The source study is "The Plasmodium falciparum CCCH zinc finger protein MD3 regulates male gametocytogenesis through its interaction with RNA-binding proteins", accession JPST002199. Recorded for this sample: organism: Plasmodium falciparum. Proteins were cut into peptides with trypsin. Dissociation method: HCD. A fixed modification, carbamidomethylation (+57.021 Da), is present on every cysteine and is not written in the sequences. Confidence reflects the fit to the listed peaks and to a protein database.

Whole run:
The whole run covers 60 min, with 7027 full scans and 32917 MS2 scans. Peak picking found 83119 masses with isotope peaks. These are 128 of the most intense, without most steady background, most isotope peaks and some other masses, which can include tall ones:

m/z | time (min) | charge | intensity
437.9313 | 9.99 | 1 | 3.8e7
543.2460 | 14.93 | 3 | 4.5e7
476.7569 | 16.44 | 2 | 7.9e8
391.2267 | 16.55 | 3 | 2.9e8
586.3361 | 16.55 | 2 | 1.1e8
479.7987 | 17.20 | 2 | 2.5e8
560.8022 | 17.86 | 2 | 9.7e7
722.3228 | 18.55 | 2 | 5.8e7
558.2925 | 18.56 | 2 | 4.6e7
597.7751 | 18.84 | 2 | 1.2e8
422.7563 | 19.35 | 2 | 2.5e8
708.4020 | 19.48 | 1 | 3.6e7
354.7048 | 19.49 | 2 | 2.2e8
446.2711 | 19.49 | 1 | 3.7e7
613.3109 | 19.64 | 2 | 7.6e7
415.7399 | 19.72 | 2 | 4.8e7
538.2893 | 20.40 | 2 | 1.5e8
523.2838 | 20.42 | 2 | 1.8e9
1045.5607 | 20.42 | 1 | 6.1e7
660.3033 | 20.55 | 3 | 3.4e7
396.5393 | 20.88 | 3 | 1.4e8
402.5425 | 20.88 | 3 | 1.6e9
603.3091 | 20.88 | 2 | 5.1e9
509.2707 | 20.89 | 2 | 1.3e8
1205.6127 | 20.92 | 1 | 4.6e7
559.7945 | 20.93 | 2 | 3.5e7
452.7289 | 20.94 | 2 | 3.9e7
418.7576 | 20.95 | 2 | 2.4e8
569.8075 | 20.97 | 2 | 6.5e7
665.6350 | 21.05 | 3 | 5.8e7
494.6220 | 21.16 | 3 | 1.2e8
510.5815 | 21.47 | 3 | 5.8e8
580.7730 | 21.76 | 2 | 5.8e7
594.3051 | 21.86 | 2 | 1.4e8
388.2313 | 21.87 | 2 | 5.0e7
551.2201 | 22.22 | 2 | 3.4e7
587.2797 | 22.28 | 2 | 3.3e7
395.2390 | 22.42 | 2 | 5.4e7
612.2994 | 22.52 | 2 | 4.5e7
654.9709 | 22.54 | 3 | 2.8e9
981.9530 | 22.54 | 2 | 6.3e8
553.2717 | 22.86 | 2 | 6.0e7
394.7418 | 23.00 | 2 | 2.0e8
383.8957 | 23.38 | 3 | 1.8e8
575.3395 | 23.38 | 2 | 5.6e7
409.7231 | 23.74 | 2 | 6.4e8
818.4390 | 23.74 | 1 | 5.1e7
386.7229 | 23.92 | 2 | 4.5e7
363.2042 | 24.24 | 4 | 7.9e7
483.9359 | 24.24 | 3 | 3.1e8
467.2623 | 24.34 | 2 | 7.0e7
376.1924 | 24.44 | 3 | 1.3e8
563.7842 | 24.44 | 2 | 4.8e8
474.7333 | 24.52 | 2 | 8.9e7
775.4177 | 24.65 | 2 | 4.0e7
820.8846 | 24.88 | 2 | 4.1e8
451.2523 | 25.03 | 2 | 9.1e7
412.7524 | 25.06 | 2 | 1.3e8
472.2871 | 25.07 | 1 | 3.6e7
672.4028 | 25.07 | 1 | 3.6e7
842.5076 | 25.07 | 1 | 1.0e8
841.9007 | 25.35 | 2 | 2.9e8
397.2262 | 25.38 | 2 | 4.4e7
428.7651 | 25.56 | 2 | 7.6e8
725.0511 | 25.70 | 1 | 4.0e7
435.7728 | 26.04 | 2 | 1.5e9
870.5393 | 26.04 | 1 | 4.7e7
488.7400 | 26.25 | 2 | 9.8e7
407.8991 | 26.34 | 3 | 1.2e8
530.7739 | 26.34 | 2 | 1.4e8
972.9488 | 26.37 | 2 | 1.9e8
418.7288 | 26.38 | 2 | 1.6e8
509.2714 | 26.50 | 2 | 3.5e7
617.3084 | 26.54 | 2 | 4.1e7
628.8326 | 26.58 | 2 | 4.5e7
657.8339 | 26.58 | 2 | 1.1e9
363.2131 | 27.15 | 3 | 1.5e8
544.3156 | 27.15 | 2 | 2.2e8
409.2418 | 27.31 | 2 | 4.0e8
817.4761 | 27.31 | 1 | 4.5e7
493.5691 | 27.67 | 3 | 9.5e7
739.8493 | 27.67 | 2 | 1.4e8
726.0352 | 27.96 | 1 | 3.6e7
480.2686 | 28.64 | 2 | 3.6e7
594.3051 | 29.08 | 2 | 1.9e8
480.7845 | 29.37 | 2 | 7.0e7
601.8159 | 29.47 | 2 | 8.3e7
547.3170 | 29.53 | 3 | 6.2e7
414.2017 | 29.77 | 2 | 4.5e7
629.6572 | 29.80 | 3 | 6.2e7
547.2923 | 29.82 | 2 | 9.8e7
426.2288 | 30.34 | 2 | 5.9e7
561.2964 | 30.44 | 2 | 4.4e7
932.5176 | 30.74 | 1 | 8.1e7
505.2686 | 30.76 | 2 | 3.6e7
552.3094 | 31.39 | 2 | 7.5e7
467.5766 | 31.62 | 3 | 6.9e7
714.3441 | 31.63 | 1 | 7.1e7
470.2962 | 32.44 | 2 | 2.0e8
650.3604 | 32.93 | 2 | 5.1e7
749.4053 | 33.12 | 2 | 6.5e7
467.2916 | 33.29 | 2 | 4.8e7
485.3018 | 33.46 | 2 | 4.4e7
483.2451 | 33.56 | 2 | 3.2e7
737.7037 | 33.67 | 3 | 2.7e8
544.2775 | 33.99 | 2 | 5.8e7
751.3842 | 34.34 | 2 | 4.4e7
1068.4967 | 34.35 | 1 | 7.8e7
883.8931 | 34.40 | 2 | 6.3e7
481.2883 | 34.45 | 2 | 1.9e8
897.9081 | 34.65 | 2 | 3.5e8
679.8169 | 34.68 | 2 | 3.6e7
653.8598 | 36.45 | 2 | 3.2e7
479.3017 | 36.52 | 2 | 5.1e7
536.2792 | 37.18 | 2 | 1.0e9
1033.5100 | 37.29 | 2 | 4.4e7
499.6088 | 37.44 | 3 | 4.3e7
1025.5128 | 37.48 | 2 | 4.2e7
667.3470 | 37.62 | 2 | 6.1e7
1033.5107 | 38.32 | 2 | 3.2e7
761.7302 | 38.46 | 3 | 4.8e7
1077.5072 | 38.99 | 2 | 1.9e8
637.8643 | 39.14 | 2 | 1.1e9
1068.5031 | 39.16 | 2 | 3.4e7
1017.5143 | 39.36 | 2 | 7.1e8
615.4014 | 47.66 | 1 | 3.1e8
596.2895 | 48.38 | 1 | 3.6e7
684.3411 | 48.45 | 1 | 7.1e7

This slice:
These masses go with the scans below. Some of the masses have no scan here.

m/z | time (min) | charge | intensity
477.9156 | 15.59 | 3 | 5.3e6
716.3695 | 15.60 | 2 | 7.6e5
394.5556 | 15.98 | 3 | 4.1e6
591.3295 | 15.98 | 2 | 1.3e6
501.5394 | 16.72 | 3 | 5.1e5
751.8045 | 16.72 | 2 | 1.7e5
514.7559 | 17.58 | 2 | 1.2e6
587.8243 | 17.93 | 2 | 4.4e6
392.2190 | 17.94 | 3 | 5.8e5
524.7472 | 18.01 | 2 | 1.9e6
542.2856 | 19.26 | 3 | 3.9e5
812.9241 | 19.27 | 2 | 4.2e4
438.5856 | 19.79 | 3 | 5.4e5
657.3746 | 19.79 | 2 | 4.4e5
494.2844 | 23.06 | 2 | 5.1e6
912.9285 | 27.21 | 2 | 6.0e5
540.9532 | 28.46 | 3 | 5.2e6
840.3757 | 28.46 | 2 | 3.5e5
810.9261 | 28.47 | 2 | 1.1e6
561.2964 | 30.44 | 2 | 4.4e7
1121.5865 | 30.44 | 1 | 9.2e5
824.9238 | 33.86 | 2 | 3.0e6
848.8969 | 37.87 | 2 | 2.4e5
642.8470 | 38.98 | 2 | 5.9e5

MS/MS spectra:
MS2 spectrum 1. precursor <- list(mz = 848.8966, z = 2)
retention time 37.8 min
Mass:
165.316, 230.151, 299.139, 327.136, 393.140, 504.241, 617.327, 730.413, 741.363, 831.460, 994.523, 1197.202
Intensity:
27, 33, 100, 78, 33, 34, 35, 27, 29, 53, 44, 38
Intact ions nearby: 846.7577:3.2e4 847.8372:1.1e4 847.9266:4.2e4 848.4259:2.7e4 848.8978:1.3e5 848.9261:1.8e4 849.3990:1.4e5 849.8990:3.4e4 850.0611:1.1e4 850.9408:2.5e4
What it could be:
- YYNDFYTLLNNEK 0.99
Explained peaks: 299.139 = a2; 327.136 = b2; 393.140 = internal YND; 504.241 = y4; 617.327 = y5; 730.413 = y6; 831.460 = y7; 994.523 = y8

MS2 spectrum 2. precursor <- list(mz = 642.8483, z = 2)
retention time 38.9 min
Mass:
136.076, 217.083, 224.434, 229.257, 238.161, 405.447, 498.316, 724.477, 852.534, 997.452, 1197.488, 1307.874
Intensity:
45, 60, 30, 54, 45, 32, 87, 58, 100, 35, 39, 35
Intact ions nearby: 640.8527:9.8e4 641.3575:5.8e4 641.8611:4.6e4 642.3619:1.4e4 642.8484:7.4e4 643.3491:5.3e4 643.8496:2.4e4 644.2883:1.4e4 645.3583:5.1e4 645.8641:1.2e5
What it could be:
- SEDTHIVKSLR 0.45
- other 0.55
Explained peaks: 217.083 = b2; 852.534 = y7

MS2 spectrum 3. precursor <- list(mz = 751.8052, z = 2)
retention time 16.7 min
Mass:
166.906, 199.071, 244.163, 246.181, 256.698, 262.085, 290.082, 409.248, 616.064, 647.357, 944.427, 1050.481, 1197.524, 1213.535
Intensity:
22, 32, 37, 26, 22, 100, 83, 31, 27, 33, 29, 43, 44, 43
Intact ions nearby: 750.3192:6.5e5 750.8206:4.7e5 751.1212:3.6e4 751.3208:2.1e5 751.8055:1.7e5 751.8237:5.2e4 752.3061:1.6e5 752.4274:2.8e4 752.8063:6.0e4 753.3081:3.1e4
What it could be:
- CEYCNEHTYVK 0.99
Explained peaks: 246.181 = y2; 262.085 = a2; 290.082 = b2; 409.248 = y3; 647.357 = y5; 1050.481 = y8; 1213.535 = y9

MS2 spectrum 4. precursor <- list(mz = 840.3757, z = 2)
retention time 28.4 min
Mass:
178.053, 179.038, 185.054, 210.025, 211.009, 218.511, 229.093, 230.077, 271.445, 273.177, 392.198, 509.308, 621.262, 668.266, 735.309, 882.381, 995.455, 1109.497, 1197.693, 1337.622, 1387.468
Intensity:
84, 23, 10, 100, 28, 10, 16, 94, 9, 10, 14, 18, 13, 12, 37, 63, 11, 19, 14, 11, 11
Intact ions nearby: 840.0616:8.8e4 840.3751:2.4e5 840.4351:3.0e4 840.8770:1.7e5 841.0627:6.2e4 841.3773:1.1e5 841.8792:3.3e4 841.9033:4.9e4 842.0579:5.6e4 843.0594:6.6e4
What it could be:
- DNINNNIFNNDNMK 0.99
Explained peaks: 229.093 = internal NN; 230.077 = b2; 392.198 = y3; 621.262 = y5; 668.266 = b6-NH3; 735.309 = y6; 882.381 = y7; 995.455 = y8; 1109.497 = y9

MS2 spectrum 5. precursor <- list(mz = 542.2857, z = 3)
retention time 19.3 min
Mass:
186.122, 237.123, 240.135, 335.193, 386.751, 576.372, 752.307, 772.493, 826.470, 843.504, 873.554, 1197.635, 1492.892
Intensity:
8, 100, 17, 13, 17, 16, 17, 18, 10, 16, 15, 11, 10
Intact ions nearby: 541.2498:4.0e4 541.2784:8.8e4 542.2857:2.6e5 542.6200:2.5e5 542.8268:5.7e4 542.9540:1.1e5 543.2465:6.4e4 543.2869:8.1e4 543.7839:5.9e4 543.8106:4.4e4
What it could be:
- TYEKDDTPVKLTSK 0.90
Explained peaks: 237.123 = a2; 335.193 = y3; 386.751 = y7++; 576.372 = y5; 752.307 = b6; 772.493 = y7

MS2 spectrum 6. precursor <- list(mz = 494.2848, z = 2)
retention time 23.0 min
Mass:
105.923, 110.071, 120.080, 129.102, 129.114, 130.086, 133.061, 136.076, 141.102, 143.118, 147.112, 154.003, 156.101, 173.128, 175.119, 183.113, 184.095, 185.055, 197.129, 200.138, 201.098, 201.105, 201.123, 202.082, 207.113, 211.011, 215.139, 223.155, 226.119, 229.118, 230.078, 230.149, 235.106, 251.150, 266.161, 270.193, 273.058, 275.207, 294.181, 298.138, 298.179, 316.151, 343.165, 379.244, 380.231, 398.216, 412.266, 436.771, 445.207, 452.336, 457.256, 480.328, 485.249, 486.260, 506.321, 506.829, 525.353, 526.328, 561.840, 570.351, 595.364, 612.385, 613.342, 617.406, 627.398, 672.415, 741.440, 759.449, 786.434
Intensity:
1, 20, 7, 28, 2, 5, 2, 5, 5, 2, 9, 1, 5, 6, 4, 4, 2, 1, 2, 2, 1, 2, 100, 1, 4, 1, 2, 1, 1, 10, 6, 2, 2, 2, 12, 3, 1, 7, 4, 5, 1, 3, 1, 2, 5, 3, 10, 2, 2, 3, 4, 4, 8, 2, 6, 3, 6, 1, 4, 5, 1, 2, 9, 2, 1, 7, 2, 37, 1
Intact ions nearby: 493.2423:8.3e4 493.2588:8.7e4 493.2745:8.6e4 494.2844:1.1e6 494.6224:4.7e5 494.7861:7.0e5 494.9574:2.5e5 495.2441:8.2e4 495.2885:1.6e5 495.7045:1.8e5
What it could be:
- DISFLHKK 0.99
Explained peaks: 110.071 = H immonium; 120.080 = F immonium; 129.102 = y1-H2O; 130.086 = y1-NH3; 147.112 = y1; 201.123 = a2; 207.113 = internal SF-CO; 223.155 = internal LH-CO; 229.118 = b2; 235.106 = internal SF; 251.150 = internal LH; 266.161 = internal HK; 275.207 = y2; 298.138 = b3-H2O; 316.151 = b3; 379.244 = internal LHK; 380.231 = y6++; 398.216 = internal FLH; 412.266 = y3; 436.771 = y7++; 445.207 = b4-H2O; 485.249 = internal SFLH; 525.353 = y4; 672.415 = y5; 741.440 = y6-H2O; 759.449 = y6

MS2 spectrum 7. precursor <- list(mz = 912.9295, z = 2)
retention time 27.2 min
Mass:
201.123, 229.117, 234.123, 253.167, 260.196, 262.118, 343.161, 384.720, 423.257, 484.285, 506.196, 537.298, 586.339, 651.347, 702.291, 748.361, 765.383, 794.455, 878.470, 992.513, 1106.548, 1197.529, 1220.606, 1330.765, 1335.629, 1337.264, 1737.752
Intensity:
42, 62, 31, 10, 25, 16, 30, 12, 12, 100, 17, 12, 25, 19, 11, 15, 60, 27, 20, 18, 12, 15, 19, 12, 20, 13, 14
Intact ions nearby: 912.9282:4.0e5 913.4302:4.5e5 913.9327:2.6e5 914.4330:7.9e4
What it could be:
- VENFDNNNINNNYLK 0.99
Explained peaks: 201.123 = a2; 229.117 = b2; 234.123 = internal NF-CO; 260.196 = y2; 262.118 = internal NF; 343.161 = b3; 423.257 = y3; 506.196 = internal NNNY; 537.298 = y4; 651.347 = y5; 748.361 = y6-NH3; 765.383 = y6; 878.470 = y7; 992.513 = y8; 1106.548 = y9; 1220.606 = y10; 1335.629 = y11

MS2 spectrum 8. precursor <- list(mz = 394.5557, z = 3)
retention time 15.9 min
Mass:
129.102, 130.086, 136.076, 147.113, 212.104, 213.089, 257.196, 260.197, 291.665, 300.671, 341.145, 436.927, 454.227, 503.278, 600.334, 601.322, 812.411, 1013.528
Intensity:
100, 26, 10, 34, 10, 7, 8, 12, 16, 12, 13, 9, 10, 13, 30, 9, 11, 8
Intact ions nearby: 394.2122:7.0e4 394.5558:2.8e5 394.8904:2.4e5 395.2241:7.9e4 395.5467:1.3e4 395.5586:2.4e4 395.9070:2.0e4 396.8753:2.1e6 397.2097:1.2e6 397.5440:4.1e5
What it could be:
- [+42.0106]-AKKPDPNEIK 0.99
Explained peaks: 129.102 = y1-H2O; 130.086 = y1-NH3; 147.113 = y1; 212.104 = internal PN; 257.196 = internal KK; 260.197 = y2; 291.665 = b5++; 300.671 = y5++; 341.145 = internal PNE; 454.227 = internal PNEI; 503.278 = y4; 600.334 = y5; 812.411 = y7

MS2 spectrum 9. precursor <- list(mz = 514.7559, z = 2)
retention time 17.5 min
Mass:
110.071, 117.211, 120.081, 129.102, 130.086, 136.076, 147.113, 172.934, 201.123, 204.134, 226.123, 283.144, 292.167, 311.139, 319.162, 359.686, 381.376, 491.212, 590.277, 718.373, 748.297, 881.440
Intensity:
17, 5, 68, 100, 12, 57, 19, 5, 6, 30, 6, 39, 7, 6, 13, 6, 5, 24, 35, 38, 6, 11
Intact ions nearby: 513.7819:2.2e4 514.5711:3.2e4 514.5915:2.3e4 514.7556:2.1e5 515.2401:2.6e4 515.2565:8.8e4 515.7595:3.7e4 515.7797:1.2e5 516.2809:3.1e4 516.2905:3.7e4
What it could be:
- FYKVGDDGK 0.99
Explained peaks: 120.081 = F immonium; 129.102 = y1-H2O; 130.086 = y1-NH3; 136.076 = Y immonium; 147.113 = y1; 204.134 = y2; 283.144 = a2; 292.167 = internal YK; 311.139 = b2; 319.162 = y3; 359.686 = y7++; 491.212 = y5; 590.277 = y6; 718.373 = y7; 881.440 = y8

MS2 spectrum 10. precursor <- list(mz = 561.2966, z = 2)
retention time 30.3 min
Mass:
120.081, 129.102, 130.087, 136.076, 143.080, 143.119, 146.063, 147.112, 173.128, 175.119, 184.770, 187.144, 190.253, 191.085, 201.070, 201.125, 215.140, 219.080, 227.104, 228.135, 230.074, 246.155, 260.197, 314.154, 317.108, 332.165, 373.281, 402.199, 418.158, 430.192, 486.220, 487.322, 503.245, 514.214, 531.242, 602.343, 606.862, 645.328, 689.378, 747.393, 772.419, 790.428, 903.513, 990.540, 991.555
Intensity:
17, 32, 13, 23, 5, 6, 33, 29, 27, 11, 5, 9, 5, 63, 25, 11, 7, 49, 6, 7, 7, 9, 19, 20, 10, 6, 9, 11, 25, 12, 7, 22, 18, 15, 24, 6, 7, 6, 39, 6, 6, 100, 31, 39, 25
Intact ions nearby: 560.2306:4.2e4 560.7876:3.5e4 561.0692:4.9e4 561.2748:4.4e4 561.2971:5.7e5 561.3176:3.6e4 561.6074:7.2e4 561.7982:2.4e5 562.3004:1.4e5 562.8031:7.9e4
What it could be:
- MSITSDNILK 0.99
Explained peaks: 129.102 = y1-H2O; 130.087 = y1-NH3; 147.112 = y1; 173.128 = internal SI-CO; 187.144 = internal IT-CO; 191.085 = a2; 201.070 = b2-H2O; 201.125 = internal SI; 215.140 = internal IT; 219.080 = b2; 228.135 = internal NI; 260.197 = y2; 314.154 = b3-H2O; 317.108 = internal SDN; 332.165 = b3; 373.281 = y3; 418.158 = internal TSDN; 430.192 = internal SDNI; 487.322 = y4; 602.343 = y5; 689.378 = y6; 772.419 = y7-H2O; 790.428 = y7; 903.513 = y8; 990.540 = y9

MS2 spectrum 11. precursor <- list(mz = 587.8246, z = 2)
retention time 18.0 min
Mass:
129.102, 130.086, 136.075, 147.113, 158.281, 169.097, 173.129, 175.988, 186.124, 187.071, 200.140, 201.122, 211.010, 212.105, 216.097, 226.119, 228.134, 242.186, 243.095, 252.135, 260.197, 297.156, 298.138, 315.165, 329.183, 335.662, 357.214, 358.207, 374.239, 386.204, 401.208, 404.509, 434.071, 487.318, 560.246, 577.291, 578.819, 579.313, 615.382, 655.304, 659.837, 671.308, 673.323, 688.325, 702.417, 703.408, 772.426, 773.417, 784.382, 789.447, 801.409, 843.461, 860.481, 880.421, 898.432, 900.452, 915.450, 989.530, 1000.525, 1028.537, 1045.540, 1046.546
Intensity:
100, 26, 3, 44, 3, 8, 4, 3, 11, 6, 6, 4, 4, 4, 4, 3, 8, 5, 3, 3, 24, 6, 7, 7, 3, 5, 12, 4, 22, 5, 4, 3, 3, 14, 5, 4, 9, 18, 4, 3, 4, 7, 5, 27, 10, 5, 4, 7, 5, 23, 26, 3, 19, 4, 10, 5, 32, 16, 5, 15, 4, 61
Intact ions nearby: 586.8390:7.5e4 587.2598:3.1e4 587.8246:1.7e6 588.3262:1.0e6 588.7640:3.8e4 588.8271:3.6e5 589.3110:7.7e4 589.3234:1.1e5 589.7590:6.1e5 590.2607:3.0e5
What it could be:
- KGEASSQLNLK 0.99
Explained peaks: 129.102 = y1-H2O; 130.086 = y1-NH3; 147.113 = y1; 169.097 = b2-NH3; 186.124 = b2; 187.071 = internal GE; 200.140 = internal LN-CO; 216.097 = internal SQ; 228.134 = internal LN; 242.186 = y2-H2O; 260.197 = y2; 297.156 = b3-H2O; 298.138 = b3-NH3; 315.165 = b3; 329.183 = internal SQL; 335.662 = b7-H2O++; 357.214 = y3-NH3; 358.207 = a4; 374.239 = y3; 386.204 = b4; 401.208 = b8++; 487.318 = y4; 578.819 = parent-H2O++; 579.313 = parent-NH3++; 615.382 = y5; 688.325 = b7; 702.417 = y6; 772.426 = y7-NH3; 773.417 = a8; 784.382 = b8-NH3; 789.447 = y7; 801.409 = b8; 843.461 = y8-NH3; 860.481 = y8; 898.432 = b9-NH3; 915.450 = b9; 989.530 = y9; 1028.537 = b10; 1046.546 = y10

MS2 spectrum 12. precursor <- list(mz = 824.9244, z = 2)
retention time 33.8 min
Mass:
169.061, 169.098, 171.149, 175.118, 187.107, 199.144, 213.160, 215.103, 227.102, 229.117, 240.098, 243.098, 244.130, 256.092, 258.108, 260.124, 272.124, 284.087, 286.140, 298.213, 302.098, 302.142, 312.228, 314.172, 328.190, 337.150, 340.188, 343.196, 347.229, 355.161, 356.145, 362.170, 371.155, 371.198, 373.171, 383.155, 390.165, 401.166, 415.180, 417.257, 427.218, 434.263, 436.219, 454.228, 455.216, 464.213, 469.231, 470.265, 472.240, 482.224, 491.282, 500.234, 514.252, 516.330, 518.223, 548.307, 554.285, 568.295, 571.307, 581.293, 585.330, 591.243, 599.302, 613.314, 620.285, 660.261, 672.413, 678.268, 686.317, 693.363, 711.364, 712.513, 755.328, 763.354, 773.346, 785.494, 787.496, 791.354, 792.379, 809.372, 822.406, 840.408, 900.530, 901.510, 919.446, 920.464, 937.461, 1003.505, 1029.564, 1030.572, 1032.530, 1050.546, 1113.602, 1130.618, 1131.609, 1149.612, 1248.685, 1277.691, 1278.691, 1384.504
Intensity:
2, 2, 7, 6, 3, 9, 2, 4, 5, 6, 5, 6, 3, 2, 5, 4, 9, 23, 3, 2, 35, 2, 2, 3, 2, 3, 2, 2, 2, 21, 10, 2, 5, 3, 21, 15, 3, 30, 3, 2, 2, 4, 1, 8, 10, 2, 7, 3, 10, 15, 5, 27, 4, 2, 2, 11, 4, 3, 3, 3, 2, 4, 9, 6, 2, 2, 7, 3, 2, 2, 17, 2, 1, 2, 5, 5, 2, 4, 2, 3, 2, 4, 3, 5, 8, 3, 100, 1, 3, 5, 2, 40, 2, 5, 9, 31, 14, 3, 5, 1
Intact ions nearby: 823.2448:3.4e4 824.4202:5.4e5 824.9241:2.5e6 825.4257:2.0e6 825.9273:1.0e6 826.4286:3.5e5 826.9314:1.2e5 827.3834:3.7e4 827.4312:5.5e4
What it could be:
- EGDVVVLPEYGGSSLK 0.99
Explained peaks: 169.061 = b2-H2O; 171.149 = internal VV-CO; 187.107 = internal DV-CO; 199.144 = internal VV; 213.160 = internal VL; 215.103 = internal DV; 227.102 = internal PE; 272.124 = internal GDV; 284.087 = b3-H2O; 298.213 = internal VVV; 302.098 = b3; 312.228 = internal VVL; 314.172 = internal DVV; 340.188 = internal LPE; 347.229 = y3; 373.171 = a4; 383.155 = b4-H2O; 390.165 = internal PEY; 401.166 = b4; 434.263 = y4; 469.231 = y9++; 472.240 = a5; 482.224 = b5-H2O; 491.282 = y5; 500.234 = b5; 548.307 = y6; 571.307 = a6; 581.293 = b6-H2O; 591.243 = internal PEYGGS; 599.302 = b6; 711.364 = y7; 840.408 = y8; 919.446 = y9-H2O; 920.464 = b9-H2O; 937.461 = y9; 1032.530 = y10-H2O; 1050.546 = y10; 1131.609 = y11-H2O; 1149.612 = y11; 1248.685 = y12

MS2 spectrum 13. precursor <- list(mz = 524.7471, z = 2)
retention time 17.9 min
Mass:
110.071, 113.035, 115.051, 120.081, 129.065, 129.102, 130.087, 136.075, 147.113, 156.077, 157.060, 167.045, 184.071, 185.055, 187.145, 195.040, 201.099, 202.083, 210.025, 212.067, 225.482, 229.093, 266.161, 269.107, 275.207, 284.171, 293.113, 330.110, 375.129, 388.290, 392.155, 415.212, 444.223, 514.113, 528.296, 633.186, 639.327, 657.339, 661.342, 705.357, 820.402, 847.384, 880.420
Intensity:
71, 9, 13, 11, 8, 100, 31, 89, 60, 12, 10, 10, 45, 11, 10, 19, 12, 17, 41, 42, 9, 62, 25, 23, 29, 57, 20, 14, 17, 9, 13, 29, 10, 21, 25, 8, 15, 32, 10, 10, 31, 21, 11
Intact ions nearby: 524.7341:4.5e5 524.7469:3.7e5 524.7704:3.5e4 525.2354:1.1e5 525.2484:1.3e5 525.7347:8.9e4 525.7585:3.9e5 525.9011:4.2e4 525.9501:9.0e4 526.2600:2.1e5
What it could be:
- NNYEIMHK 0.99
Explained peaks: 110.071 = H immonium; 129.102 = y1-H2O; 130.087 = y1-NH3; 136.075 = Y immonium; 147.113 = y1; 201.099 = a2; 212.067 = b2-NH3; 229.093 = b2; 266.161 = y2-H2O; 269.107 = internal MH; 284.171 = y2; 293.113 = internal YE; 375.129 = b3-NH3; 392.155 = b3; 415.212 = y3; 528.296 = y4; 639.327 = y5-H2O; 657.339 = y5; 820.402 = y6

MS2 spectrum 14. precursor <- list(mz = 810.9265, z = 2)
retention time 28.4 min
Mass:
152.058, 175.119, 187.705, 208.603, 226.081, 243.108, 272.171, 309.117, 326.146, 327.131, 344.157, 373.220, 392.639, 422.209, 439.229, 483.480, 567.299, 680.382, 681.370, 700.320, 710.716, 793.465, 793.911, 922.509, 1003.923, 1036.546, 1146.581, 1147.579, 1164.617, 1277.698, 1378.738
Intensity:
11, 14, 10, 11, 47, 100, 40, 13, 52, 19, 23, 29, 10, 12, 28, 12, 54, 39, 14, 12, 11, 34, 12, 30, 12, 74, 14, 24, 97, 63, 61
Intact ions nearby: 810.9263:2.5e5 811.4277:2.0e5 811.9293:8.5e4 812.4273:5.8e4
What it could be:
- NQTLQNEILGHTPR 0.99
Explained peaks: 175.119 = y1; 226.081 = b2-NH3; 243.108 = b2; 272.171 = y2; 326.146 = b3-H2O; 327.131 = b3-NH3; 344.157 = b3; 373.220 = y3; 439.229 = b4-H2O; 567.299 = y5; 680.382 = y6; 681.370 = y12-NH3++; 793.465 = y7; 922.509 = y8; 1036.546 = y9; 1147.579 = y10-NH3; 1164.617 = y10; 1277.698 = y11; 1378.738 = y12

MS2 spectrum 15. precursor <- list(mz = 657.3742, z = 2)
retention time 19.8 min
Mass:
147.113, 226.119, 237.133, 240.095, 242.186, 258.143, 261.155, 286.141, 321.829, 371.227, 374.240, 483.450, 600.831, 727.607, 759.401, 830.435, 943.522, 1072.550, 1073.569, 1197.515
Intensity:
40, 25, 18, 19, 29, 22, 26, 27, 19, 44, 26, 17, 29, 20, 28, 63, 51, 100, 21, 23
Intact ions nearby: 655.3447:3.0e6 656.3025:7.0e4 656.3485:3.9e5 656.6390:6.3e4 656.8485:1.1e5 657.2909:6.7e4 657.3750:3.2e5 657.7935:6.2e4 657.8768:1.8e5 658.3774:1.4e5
What it could be:
- LKELAEQQLNK 0.99
Explained peaks: 147.113 = y1; 242.186 = b2; 258.143 = internal KE; 261.155 = y2; 371.227 = b3; 374.240 = y3; 600.831 = y10++; 759.401 = y6; 830.435 = y7; 943.522 = y8; 1072.550 = y9

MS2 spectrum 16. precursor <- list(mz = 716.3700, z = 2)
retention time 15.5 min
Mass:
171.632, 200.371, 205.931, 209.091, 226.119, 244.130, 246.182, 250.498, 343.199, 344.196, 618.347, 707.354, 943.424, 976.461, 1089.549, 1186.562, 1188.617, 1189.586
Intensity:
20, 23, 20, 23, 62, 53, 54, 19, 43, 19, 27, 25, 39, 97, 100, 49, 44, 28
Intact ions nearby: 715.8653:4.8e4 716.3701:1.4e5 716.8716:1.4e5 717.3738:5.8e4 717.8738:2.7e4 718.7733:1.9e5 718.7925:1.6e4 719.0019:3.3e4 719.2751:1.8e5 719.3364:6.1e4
What it could be:
- DKVLGEGDKEDVK 0.90
Explained peaks: 226.119 = b2-H2O; 244.130 = b2; 246.182 = y2; 343.199 = b3; 618.347 = y5; 976.461 = y9; 1089.549 = y10; 1186.562 = b11; 1188.617 = y11

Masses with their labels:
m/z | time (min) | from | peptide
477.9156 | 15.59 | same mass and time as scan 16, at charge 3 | DKVLGEGDKEDVK
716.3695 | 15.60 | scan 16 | DKVLGEGDKEDVK
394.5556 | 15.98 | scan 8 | [+42.0106]-AKKPDPNEIK
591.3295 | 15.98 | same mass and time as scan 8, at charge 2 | [+42.0106]-AKKPDPNEIK
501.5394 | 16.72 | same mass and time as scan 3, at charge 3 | CEYCNEHTYVK
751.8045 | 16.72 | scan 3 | CEYCNEHTYVK
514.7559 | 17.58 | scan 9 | FYKVGDDGK
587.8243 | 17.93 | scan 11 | KGEASSQLNLK
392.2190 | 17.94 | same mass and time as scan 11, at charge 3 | KGEASSQLNLK
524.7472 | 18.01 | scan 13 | NNYEIMHK
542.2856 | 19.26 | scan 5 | TYEKDDTPVKLTSK
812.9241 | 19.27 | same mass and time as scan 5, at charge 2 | TYEKDDTPVKLTSK
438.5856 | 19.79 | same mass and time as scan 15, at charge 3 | LKELAEQQLNK
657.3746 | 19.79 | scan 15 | LKELAEQQLNK
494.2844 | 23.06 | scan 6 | DISFLHKK
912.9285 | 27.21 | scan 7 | VENFDNNNINNNYLK
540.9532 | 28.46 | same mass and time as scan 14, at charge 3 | NQTLQNEILGHTPR
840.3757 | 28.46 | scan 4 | DNINNNIFNNDNMK
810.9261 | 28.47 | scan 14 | NQTLQNEILGHTPR
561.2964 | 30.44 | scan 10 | MSITSDNILK
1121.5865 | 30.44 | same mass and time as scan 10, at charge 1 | MSITSDNILK
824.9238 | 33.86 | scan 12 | EGDVVVLPEYGGSSLK
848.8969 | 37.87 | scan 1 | YYNDFYTLLNNEK
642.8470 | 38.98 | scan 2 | SEDTHIVKSLR (only a guess)